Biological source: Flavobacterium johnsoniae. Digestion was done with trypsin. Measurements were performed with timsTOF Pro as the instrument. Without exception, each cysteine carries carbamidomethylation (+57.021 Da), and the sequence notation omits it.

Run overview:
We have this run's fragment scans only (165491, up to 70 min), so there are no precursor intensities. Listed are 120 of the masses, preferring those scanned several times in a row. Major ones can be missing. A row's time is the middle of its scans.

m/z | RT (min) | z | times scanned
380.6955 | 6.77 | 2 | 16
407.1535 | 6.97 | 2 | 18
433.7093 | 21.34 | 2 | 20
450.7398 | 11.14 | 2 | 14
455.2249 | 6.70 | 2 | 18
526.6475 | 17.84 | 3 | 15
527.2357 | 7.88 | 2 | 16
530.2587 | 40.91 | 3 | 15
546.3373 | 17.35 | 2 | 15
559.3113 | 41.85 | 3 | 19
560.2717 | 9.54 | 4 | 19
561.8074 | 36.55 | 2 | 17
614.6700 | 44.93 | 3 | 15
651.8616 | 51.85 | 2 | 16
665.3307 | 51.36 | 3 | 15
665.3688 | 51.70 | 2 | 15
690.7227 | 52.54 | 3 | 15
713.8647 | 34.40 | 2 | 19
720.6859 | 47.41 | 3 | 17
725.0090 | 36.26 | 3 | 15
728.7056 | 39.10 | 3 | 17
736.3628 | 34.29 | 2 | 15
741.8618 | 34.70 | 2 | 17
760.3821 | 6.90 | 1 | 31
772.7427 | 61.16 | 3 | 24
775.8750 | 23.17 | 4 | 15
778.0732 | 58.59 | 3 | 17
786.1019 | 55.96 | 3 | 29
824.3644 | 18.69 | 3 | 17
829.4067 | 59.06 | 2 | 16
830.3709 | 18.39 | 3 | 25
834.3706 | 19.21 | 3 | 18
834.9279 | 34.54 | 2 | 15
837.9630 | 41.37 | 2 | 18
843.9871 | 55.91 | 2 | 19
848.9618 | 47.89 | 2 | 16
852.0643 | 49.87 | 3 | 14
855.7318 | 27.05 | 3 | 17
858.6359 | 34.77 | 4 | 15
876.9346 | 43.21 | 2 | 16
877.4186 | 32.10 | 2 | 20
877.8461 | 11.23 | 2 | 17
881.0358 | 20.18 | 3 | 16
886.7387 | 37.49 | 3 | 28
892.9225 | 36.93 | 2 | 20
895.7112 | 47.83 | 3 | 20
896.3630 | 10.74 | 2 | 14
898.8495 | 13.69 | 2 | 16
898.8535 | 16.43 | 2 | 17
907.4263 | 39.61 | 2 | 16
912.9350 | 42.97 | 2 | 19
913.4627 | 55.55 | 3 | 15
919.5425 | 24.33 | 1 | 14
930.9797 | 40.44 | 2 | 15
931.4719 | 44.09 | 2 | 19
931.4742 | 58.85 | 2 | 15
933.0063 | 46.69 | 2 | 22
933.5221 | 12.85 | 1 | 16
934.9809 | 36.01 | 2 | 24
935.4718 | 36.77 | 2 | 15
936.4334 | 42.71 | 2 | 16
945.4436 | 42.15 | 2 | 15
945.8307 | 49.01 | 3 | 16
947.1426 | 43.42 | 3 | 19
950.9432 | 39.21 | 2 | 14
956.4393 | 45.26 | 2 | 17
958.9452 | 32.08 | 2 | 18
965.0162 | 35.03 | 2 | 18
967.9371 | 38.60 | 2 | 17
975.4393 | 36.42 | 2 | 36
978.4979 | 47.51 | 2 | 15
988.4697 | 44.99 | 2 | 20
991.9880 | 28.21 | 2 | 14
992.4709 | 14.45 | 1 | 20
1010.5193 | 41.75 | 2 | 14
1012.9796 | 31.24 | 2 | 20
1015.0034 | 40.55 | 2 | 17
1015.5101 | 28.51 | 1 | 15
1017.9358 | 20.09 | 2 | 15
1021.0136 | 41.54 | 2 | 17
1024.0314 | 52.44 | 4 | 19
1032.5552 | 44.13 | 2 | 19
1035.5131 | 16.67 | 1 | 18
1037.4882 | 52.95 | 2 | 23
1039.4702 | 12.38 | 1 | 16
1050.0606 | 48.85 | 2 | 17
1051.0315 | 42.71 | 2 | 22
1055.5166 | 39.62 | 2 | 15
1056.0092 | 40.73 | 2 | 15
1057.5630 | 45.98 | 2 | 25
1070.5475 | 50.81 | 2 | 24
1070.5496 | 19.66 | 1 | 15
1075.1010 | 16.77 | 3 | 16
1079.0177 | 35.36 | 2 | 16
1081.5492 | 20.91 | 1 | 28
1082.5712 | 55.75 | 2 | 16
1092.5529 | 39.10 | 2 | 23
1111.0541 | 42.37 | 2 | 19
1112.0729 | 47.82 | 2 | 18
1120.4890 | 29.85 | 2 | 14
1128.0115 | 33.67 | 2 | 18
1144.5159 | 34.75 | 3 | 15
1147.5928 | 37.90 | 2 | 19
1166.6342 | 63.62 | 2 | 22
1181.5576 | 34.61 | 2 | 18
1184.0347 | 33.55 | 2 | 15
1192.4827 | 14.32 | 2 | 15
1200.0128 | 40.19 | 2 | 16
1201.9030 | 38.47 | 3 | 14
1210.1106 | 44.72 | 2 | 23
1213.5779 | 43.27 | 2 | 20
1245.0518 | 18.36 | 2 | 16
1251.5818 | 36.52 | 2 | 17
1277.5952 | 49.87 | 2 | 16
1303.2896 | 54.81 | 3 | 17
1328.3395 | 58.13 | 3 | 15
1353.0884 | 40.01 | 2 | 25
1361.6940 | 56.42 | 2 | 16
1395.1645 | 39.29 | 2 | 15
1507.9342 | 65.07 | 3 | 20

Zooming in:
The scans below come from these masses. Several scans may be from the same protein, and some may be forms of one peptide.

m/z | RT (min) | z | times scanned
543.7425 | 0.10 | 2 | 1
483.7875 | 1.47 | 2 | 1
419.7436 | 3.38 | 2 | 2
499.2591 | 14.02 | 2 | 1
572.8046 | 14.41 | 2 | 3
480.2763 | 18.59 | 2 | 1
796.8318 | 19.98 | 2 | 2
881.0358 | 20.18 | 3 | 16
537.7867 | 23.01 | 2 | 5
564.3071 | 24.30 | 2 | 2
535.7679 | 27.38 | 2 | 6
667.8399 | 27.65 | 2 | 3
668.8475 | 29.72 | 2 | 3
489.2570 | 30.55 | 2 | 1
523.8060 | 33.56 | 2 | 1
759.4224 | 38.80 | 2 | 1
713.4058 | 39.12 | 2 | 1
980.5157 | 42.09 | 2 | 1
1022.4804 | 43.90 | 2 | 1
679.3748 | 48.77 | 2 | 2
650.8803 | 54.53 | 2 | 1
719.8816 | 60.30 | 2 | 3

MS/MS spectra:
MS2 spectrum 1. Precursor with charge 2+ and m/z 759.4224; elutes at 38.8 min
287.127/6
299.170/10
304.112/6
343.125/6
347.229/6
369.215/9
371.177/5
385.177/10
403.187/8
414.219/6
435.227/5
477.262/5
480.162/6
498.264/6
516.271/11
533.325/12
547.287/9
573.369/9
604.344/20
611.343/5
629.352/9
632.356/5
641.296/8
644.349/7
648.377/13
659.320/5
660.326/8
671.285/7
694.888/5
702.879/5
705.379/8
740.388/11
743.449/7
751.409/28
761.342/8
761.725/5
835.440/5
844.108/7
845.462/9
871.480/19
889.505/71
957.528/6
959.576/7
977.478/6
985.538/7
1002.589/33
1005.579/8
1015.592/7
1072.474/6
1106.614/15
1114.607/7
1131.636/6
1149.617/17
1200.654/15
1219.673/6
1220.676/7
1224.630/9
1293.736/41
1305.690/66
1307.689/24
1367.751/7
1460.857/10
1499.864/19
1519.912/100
Call: LVSSELEINSVSLK
Est. probability: 99%
Fragment assignments:
m/z 889.505: y8
m/z 1305.690: y12
m/z 1002.589: y9
m/z 871.480: b8
m/z 1200.654: y11-H2O
m/z 533.325: y5
m/z 516.271: b5
m/z 740.388: b7-H2O
m/z 369.215: b4-H2O
m/z 629.352: b6
m/z 403.187: int(VSSE)
m/z 1114.607: y10-NH3
m/z 985.538: b9
m/z 644.349: y12-H2O^2
m/z 1131.636: y10
m/z 347.229: y3
m/z 957.528: a9
m/z 498.264: b5-H2O
m/z 702.879: y13^2
m/z 611.343: b6-H2O

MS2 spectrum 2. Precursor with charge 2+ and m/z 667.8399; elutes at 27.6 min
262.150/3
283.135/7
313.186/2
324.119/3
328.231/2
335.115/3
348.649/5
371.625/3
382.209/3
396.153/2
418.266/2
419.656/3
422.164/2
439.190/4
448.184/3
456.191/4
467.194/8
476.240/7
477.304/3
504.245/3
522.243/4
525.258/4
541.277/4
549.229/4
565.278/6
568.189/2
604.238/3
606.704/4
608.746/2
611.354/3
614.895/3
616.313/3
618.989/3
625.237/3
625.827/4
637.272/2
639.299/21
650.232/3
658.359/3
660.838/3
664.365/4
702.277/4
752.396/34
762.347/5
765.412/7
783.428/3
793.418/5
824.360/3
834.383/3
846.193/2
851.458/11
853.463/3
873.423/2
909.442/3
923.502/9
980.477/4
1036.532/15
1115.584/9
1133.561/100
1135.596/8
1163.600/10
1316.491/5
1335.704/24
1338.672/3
Call: SNPNAVLYVDSR
Est. probability: 99%
Fragment assignments:
m/z 752.396: y6
m/z 639.299: y5
m/z 1036.532: y9
m/z 851.458: y7
m/z 1115.584: y10-H2O
m/z 467.194: b5-NH3
m/z 476.240: y4
m/z 565.278: b6-H2O
m/z 262.150: y2
m/z 396.153: b4-NH3

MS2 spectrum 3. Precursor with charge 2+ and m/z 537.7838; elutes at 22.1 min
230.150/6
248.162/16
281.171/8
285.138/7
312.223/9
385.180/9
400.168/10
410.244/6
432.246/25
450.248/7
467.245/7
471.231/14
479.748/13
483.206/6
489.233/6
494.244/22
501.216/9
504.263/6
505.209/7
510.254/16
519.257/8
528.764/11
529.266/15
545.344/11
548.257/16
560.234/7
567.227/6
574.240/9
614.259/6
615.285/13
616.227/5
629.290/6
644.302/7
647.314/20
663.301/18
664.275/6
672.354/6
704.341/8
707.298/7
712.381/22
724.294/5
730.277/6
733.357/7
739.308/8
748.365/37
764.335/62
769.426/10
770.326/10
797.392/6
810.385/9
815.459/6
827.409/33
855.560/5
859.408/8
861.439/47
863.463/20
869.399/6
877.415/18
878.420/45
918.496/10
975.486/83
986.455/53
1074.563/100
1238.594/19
Call: VNLTHFDTK
Est. probability: 99%
Fragment assignments:
m/z 1074.563: precursor
m/z 975.486: y8
m/z 861.439: y7
m/z 748.365: y6
m/z 827.409: b7
m/z 712.381: b6
m/z 647.314: y5
m/z 248.162: y2
m/z 510.254: y4
m/z 529.266: precursor-NH3^2
m/z 810.385: b7-NH3
m/z 230.150: y2-H2O
m/z 410.244: b4-H2O

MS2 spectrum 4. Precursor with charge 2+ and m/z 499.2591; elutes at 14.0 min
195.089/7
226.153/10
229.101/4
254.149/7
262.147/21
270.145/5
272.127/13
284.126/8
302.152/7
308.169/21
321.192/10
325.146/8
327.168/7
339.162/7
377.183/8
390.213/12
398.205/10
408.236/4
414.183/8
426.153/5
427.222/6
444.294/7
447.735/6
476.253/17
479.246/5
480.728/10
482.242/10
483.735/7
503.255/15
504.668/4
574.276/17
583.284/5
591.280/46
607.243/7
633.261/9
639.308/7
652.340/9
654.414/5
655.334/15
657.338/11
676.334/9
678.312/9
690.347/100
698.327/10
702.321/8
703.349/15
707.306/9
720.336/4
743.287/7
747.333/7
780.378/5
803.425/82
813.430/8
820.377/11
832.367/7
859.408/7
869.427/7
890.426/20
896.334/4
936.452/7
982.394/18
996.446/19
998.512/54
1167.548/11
Call: GHIVDVDSR
Est. probability: 99%
Fragment assignments:
m/z 690.347: y6
m/z 803.425: y7
m/z 591.280: y5
m/z 308.169: b3
m/z 262.147: y2
m/z 476.253: y4
m/z 377.183: y3
m/z 195.089: b2

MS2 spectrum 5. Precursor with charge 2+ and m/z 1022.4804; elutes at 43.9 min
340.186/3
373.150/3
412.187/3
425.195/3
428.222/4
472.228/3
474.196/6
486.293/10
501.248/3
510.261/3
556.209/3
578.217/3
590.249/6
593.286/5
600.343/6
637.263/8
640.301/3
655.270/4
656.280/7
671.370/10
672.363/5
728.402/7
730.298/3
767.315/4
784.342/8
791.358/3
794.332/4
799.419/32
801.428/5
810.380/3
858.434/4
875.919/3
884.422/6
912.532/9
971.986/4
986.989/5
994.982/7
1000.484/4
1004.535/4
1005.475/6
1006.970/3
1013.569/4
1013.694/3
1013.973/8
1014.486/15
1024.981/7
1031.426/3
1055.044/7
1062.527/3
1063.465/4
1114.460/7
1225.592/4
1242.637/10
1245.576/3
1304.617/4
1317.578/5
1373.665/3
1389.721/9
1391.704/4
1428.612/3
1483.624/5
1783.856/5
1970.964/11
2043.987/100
Call: EFNTYFDNTLAGANPIEK
Est. probability: 99%
Fragment assignments:
m/z 2043.987: precursor
m/z 799.419: y8
m/z 671.370: y6
m/z 486.293: y4
m/z 1242.637: y12
m/z 1389.721: y13
m/z 912.532: y9
m/z 637.263: b5-H2O
m/z 1013.973: precursor-NH3^2
m/z 784.342: b6-H2O
m/z 728.402: y7
m/z 1114.460: b9-H2O
m/z 600.343: y5
m/z 474.196: b4-H2O
m/z 884.422: y16^2
m/z 655.270: b5
m/z 1225.592: y12-NH3
m/z 1013.569: y10
m/z 1031.426: b8
m/z 412.187: int(TYF)
m/z 875.919: y16-NH3^2
m/z 340.186: int(PIE)
m/z 373.150: b3-H2O

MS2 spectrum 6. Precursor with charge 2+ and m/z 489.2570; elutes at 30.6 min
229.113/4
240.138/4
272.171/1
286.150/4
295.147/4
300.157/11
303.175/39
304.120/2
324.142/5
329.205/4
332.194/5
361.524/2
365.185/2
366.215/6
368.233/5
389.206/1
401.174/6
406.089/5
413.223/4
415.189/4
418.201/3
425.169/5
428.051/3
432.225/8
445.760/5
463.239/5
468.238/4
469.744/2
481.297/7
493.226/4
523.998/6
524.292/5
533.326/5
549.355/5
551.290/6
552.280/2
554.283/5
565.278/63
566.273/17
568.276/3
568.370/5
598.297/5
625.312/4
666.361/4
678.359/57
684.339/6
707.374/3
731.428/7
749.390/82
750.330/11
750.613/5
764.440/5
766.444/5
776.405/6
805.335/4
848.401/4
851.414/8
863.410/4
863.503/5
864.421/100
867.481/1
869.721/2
Call: IDALFDQR
Est. probability: 99%
Fragment assignments:
m/z 864.421: y7
m/z 749.390: y6
m/z 565.278: y4
m/z 678.359: y5
m/z 303.175: y2
m/z 300.157: b3
m/z 401.174: y3-NH3
m/z 332.194: int(ALF)
m/z 286.150: y2-NH3
m/z 418.201: y3

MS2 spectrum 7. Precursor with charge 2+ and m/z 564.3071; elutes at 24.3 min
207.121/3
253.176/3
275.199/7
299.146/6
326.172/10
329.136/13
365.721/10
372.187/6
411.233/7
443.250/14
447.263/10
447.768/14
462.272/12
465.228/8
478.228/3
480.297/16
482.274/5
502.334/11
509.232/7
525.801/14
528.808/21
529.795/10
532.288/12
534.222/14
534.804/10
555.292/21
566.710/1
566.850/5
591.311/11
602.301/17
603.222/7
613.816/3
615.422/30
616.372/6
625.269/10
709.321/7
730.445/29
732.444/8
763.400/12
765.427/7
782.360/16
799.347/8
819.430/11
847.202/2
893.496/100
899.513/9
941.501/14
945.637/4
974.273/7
Call: AYYDLNIKK
Est. probability: 95%
Fragment assignments:
m/z 893.496: y7
m/z 615.422: y5
m/z 730.445: y6
m/z 502.334: y4
m/z 365.721: y6^2
m/z 447.263: y7^2

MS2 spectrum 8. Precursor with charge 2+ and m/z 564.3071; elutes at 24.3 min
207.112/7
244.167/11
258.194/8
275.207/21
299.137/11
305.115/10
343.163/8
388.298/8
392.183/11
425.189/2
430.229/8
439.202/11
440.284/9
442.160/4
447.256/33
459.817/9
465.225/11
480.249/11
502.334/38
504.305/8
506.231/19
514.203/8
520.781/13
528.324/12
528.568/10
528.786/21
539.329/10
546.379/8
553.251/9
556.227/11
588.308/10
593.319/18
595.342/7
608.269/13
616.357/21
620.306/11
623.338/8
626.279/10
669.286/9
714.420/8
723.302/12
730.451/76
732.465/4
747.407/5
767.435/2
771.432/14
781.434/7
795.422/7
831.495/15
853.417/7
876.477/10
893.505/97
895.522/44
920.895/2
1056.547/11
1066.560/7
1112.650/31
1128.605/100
Same precursor as scan 7 and at about the same time. Recurring here: that scan's y4, y6, y7 and y7^2.
Call: AYYDLNIKK
Est. probability: 99%
Fragment assignments:
m/z 893.505: y7
m/z 730.451: y6
m/z 502.334: y4
m/z 447.256: y7^2
m/z 275.207: y2
m/z 528.786: y8^2
m/z 608.269: b5-H2O
m/z 723.302: b6-NH3
m/z 392.183: int(YDL)
m/z 626.279: b5
m/z 876.477: y7-NH3
m/z 343.163: int(DLN)
m/z 207.112: a2
m/z 853.417: b7
m/z 442.160: int(YYD)

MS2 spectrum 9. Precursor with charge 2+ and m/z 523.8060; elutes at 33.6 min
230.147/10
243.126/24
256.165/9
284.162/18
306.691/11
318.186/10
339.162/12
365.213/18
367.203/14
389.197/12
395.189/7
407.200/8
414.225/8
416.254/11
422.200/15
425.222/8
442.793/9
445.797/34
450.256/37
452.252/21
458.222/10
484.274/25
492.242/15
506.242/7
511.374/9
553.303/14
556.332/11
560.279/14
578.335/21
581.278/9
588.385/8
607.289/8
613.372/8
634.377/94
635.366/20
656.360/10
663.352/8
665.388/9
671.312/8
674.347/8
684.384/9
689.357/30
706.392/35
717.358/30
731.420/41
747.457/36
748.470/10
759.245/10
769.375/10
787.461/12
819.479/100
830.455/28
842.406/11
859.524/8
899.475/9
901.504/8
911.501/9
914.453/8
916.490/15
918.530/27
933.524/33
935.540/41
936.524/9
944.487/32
Call: INIQNVAFK
Est. probability: 99%
Fragment assignments:
m/z 819.479: y7
m/z 706.392: y6
m/z 933.524: y8
m/z 452.252: b4-NH3
m/z 578.335: y5
m/z 916.490: y8-NH3
m/z 318.186: int(VAF)

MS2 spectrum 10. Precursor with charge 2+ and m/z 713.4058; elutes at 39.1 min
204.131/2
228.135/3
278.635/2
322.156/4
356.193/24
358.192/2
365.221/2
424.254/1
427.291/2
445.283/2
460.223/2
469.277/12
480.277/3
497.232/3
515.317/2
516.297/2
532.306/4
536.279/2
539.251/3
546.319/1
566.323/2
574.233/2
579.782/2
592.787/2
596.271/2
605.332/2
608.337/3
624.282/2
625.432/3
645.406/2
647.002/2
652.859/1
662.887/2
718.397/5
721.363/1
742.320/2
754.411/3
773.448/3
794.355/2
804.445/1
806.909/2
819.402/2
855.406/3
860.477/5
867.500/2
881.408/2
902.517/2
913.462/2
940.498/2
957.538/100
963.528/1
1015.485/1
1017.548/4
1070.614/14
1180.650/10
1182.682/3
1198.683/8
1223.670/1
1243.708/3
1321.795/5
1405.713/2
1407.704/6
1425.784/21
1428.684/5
Call: NIQLPSQLSLQGK
Est. probability: 99%
Fragment assignments:
m/z 957.538: y9
m/z 356.193: b3
m/z 1070.614: y10
m/z 469.277: b4
m/z 1180.650: y11-H2O
m/z 1198.683: y11
m/z 860.477: y8
m/z 532.306: y5
m/z 773.448: y7
m/z 228.135: b2
m/z 940.498: y9-NH3
m/z 566.323: b5
m/z 204.131: y2
m/z 445.283: y4
m/z 963.528: b9-H2O

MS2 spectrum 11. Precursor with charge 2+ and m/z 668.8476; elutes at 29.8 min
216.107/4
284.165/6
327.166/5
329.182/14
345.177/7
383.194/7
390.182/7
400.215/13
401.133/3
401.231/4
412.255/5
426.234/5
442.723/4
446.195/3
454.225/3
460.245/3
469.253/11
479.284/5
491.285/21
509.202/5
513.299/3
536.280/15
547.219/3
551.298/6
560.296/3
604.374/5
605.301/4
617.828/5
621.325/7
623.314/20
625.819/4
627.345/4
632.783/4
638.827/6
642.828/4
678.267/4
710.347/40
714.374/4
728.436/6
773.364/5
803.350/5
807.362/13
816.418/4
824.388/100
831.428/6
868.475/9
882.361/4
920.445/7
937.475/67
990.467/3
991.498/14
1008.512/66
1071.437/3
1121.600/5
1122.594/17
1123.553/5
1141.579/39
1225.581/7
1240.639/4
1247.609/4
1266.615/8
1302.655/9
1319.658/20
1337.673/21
Call: TNLALNSSFGNAK
Est. probability: 99%
Fragment assignments:
m/z 824.388: y8
m/z 937.475: y9
m/z 1008.512: y10
m/z 710.347: y7
m/z 623.314: y6
m/z 536.280: y5
m/z 329.182: b3
m/z 991.498: y10-NH3
m/z 807.362: y8-NH3
m/z 400.215: b4
m/z 383.194: b4-NH3
m/z 920.445: y9-NH3
m/z 1121.600: y11
m/z 412.255: int(NLAL)
m/z 605.301: y6-H2O
m/z 714.374: b7
m/z 627.345: b6
m/z 513.299: b5

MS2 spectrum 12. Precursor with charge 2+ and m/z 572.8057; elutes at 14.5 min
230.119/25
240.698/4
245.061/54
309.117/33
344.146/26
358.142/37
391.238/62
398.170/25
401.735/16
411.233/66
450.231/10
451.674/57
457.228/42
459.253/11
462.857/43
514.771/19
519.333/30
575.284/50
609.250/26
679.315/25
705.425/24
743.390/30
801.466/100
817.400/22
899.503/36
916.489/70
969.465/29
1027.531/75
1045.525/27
Call: VEDPNAKPFK
Est. probability: 99%
Fragment assignments:
m/z 801.466: y7
m/z 1027.531: y9-H2O
m/z 916.489: y8
m/z 391.238: y3
m/z 519.333: y4
m/z 1045.525: y9
m/z 609.250: b6-NH3
m/z 344.146: b3
m/z 398.170: int(DPNA)
m/z 450.231: y8-NH3^2

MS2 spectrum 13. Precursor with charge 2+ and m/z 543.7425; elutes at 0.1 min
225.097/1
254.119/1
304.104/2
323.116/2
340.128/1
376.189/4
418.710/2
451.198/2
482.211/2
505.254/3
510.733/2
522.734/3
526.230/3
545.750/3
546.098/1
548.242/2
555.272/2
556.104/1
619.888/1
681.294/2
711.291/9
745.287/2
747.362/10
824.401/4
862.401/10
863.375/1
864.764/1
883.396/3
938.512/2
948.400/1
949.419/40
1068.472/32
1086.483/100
Call: HSDEIESNR
Est. probability: 99%
Fragment assignments:
m/z 1086.483: precursor
m/z 949.419: y8
m/z 747.362: y6
m/z 711.291: b6
m/z 376.189: y3
m/z 340.128: b3
m/z 225.097: b2

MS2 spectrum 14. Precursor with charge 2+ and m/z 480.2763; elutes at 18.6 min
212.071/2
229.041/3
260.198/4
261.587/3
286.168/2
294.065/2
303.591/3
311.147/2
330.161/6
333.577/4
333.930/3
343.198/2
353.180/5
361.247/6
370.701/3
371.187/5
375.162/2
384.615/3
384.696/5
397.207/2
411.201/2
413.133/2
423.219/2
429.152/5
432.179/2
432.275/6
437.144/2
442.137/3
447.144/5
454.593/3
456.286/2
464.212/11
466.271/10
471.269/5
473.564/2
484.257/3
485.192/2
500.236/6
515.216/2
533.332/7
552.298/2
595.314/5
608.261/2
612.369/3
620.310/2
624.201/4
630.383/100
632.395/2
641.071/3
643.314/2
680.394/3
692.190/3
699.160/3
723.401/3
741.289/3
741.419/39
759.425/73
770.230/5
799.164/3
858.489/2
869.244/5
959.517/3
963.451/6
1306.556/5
Call: TVEPTATIK
Est. probability: 99%
Fragment assignments:
m/z 630.383: y6
m/z 759.425: y7
m/z 741.419: y7-H2O
m/z 533.332: y5
m/z 361.247: y3
m/z 330.161: b3
m/z 432.275: y4
m/z 471.269: precursor-H2O^2
m/z 260.198: y2
m/z 612.369: y6-H2O
m/z 858.489: y8

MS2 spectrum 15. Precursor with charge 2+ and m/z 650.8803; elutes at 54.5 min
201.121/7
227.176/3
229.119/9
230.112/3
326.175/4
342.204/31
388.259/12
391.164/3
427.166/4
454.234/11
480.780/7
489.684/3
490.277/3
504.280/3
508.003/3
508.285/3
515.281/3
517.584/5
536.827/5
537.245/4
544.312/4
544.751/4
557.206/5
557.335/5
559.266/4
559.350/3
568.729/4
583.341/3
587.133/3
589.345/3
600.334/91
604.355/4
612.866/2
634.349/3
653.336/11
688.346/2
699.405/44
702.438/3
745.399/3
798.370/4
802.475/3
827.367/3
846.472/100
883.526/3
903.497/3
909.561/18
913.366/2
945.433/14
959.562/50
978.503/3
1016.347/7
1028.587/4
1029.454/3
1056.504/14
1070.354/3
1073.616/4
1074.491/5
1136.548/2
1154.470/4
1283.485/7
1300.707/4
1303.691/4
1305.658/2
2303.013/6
Call: DILLFVPDLQK
Est. probability: 99%
Fragment assignments:
m/z 846.472: y7
m/z 600.334: y5
m/z 959.562: y8
m/z 699.405: y6
m/z 342.204: b3
m/z 388.259: y3
m/z 454.234: int(PDLQ)
m/z 229.119: b2
m/z 201.121: a2
m/z 536.827: y9^2
m/z 326.175: int(PDL)
m/z 227.176: int(IL)

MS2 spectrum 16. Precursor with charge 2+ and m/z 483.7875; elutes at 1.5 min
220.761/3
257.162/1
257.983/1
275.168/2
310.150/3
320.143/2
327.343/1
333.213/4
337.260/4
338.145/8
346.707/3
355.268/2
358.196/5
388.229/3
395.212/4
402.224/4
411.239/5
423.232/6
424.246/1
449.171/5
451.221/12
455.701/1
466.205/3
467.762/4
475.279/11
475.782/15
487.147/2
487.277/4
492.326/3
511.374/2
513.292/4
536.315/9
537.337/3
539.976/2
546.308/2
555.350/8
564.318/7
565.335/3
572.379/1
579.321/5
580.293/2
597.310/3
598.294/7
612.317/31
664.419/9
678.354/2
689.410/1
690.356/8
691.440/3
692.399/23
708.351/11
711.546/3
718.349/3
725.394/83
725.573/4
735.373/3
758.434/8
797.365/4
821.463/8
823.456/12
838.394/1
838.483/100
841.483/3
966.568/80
Call: KLIEAHQK
Est. probability: 99%
Fragment assignments:
m/z 838.483: y7
m/z 725.394: y6
m/z 966.568: precursor
m/z 612.317: y5
m/z 692.399: b6
m/z 475.279: precursor-NH3^2
m/z 555.350: b5
m/z 338.145: int(EAH)
m/z 821.463: y7-NH3
m/z 337.260: b3-H2O
m/z 402.224: b7-NH3^2
m/z 466.205: int(EAHQ)
m/z 346.707: b6^2
m/z 537.337: b5-H2O
m/z 275.168: y2
m/z 355.268: b3
m/z 257.162: y2-H2O

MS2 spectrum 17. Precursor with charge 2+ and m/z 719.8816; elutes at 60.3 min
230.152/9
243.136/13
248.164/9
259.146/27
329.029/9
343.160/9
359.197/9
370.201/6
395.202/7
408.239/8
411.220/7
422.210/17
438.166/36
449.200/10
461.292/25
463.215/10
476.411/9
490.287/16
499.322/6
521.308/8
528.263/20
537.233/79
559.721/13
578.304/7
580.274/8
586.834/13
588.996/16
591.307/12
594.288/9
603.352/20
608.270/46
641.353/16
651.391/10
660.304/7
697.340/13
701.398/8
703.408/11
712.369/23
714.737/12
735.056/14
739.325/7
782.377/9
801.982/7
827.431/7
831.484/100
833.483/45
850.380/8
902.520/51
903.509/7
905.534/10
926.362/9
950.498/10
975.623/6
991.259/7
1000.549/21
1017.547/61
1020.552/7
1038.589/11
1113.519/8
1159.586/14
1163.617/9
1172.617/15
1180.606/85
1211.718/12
Call: unidentified

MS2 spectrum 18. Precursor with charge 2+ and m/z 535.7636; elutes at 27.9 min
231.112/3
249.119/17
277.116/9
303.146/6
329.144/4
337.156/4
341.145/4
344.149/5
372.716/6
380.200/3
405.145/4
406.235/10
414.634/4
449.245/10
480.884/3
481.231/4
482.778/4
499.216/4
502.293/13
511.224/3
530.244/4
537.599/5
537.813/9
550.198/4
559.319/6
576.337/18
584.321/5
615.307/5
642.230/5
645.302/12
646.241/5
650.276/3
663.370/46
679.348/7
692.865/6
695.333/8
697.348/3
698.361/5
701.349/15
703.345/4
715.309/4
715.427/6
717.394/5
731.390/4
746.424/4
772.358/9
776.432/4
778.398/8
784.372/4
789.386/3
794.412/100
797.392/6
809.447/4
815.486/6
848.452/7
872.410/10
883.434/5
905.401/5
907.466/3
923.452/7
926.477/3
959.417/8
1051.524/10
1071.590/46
Call: FEMSGIGTTK
Est. probability: 99%
Fragment assignments:
m/z 794.412: y8
m/z 663.370: y7
m/z 576.337: y6
m/z 502.293: y5-NH3
m/z 406.235: y4
m/z 277.116: b2
m/z 923.452: y9
m/z 405.145: int(EMSG)

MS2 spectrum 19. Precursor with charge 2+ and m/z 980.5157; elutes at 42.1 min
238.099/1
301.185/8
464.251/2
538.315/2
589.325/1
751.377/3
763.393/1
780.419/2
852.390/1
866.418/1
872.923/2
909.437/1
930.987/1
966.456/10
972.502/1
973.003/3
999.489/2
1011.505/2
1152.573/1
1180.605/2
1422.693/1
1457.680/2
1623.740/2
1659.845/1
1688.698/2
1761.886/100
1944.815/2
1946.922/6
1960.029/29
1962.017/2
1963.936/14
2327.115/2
Call: VVPLENQTITNWTYPGK
Est. probability: 99%
Fragment assignments:
m/z 1761.886: y15
m/z 1960.029: precursor
m/z 966.456: y8
m/z 301.185: y3
m/z 751.377: y6
m/z 872.923: y15-NH3^2
m/z 464.251: y4
m/z 780.419: b7
m/z 1180.605: y10
m/z 538.315: b5
m/z 930.987: y16^2
m/z 763.393: b7-NH3
m/z 1422.693: y12
m/z 1659.845: b14

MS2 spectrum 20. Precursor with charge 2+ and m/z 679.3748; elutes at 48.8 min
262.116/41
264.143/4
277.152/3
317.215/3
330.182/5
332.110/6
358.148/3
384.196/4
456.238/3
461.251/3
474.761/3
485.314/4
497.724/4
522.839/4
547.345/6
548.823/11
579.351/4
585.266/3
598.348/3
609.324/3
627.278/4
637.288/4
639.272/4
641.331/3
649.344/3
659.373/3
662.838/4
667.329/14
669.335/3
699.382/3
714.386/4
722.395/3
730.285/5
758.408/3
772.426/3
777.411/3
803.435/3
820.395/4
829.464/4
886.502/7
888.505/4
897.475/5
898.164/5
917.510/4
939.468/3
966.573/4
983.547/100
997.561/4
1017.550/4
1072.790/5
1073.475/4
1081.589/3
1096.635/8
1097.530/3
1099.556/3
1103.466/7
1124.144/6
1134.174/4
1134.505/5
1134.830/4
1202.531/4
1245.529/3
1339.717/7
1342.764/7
Call: FNIPNINLDGLK
Est. probability: 90%
Fragment assignments:
m/z 983.547: y9
m/z 262.116: b2
m/z 548.823: y10^2
m/z 1096.635: y10
m/z 886.502: y8
m/z 699.382: b6
m/z 317.215: y3
m/z 659.373: y6

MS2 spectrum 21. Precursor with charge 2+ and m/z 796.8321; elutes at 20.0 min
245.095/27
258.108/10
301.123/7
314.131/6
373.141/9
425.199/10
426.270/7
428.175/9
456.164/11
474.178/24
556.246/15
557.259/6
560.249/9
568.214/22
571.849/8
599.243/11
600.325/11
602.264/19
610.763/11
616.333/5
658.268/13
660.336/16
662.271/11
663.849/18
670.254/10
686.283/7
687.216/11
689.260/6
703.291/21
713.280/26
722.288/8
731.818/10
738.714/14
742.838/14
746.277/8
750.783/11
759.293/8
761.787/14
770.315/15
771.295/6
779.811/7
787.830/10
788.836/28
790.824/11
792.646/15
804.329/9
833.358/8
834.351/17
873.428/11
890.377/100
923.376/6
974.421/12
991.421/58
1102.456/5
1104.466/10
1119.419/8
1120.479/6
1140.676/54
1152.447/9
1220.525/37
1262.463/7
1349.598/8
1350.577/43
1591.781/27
Call: DQETQTGYNMYDK
Est. probability: 99%
Fragment assignments:
m/z 890.377: y7
m/z 991.421: y8
m/z 1220.525: y10
m/z 474.178: b4
m/z 703.291: b6
m/z 602.264: y10-NH3^2
m/z 556.246: y4
m/z 456.164: b4-H2O
m/z 610.763: y10^2
m/z 787.830: precursor-H2O^2
m/z 425.199: y3
m/z 560.249: y9^2
m/z 373.141: b3
m/z 833.358: y6
m/z 923.376: b8
m/z 1102.456: y9-NH3

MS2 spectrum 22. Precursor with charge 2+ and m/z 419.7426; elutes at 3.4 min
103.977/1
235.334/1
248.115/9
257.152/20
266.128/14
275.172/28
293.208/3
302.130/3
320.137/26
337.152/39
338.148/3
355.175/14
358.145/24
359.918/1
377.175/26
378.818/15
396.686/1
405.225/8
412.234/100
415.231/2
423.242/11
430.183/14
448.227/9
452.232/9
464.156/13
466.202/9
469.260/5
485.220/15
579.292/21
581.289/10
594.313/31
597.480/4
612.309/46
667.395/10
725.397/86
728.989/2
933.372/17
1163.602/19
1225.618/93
Against scan 16, the neutral mass is about 128.09 Da lighter. The peaks in common include that scan's y2, y5 and y6.
Call: LIEAHQK
Est. probability: 85%
Fragment assignments:
m/z 412.234: y3
m/z 725.397: y6
m/z 612.309: y5
m/z 275.172: y2
m/z 320.137: int(EAH-H2O)
m/z 466.202: int(EAHQ)
m/z 338.148: int(EAH)

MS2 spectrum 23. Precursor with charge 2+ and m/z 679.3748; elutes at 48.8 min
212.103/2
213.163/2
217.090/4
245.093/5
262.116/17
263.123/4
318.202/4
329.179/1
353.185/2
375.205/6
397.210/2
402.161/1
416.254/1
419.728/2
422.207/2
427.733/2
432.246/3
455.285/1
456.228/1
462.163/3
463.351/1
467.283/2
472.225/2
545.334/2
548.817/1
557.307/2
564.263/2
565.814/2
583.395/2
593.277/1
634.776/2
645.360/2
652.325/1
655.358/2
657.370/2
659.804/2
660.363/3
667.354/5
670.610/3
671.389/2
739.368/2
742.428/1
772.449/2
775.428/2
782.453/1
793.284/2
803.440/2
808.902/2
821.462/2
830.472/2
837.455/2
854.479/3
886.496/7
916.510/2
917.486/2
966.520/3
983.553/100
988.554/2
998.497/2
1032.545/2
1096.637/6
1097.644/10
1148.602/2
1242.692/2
Same precursor as scan 20 and at about the same time. Recurring here: that scan's b2, y8, y9, y10 and y10^2.
Call: FNIPNINLDGLK
Est. probability: 99%
Fragment assignments:
m/z 983.553: y9
m/z 262.116: b2
m/z 886.496: y8
m/z 375.205: b3
m/z 1096.637: y10
m/z 245.093: b2-NH3
m/z 966.520: y9-NH3
m/z 432.246: y4
m/z 545.334: y5
m/z 772.449: y7
m/z 212.103: int(PN)
m/z 548.817: y10^2

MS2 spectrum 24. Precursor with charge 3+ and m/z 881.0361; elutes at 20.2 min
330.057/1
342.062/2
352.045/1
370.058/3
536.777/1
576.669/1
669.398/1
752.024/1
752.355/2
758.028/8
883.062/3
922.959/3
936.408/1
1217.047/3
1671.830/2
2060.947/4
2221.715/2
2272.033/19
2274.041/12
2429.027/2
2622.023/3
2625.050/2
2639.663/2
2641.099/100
Call: no confident match

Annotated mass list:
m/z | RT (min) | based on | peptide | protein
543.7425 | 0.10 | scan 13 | HSDEIESNR | Uncharacterized protein (A5FJV6)
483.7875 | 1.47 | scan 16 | KLIEAHQK | Uncharacterized protein (A5FJV6)
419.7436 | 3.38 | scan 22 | LIEAHQK | Uncharacterized protein (A5FJV6)
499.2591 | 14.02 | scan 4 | GHIVDVDSR | Putative redox protein (A0A1M5GJK2)
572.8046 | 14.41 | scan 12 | VEDPNAKPFK | Translocation and assembly module TamB C-terminal domain-containing protein (A5FIP0)
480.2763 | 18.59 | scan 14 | TVEPTATIK | Putative redox protein (A0A1M5GJK2)
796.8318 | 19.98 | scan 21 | DQETQTGYNMYDK | Uncharacterized protein (A5FJV6)
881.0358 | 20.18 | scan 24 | unknown | -
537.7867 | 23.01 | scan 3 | VNLTHFDTK | Translocation and assembly module TamB C-terminal domain-containing protein (A5FIP0)
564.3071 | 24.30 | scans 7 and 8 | AYYDLNIKK | Translocation and assembly module TamB C-terminal domain-containing protein (A5FIP0)
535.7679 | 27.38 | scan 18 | FEMSGIGTTK | Translocation and assembly module TamB C-terminal domain-containing protein (A5FIP0)
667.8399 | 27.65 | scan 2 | SNPNAVLYVDSR | Translocation and assembly module TamB C-terminal domain-containing protein (A5FIP0)
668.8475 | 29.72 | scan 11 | TNLALNSSFGNAK | Translocation and assembly module TamB C-terminal domain-containing protein (A5FIP0)
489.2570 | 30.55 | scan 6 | IDALFDQR | Translocation and assembly module TamB C-terminal domain-containing protein (A5FIP0)
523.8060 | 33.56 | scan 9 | INIQNVAFK | Translocation and assembly module TamB C-terminal domain-containing protein (A5FIP0)
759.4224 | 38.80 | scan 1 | LVSSELEINSVSLK | Translocation and assembly module TamB C-terminal domain-containing protein (A5FIP0)
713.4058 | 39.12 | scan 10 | NIQLPSQLSLQGK | Translocation and assembly module TamB C-terminal domain-containing protein (A5FIP0)
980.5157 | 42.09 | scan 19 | VVPLENQTITNWTYPGK | a variant or close relative of Uncharacterized protein (A5FJV6)
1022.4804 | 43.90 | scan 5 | EFNTYFDNTLAGANPIEK | a variant or close relative of Uncharacterized protein (A5FJV6)
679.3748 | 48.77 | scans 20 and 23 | FNIPNINLDGLK | Translocation and assembly module TamB C-terminal domain-containing protein (A5FIP0)
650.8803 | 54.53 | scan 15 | DILLFVPDLQK | Translocation and assembly module TamB C-terminal domain-containing protein (A5FIP0)
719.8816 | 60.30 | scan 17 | unknown | -

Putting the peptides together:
- Scans 1, 2, 3, 6, 7, 8, 9, 10, 11, 12, 15, 18, 20 and 23: 12 peptides of Translocation and assembly module TamB C-terminal domain-containing protein (Fjoh_1899, A5FIP0). These scans cover residues 102-115, 145-154, 180-188, 199-210, 329-337, 455-465, 471-482, 495-504, 520-528, 548-560 and 570-590 of its 1699 residues.
- Scans 4 and 14: 2 peptides of Putative redox protein (SAMN05444388_101443, A0A1M5GJK2). These scans cover residues 21-29 and 123-131 of its 141 residues.
- Scans 5, 13, 16, 19, 21 and 22: 6 peptides of Uncharacterized protein (Fjoh_1486, A5FJV6) or of its close relatives.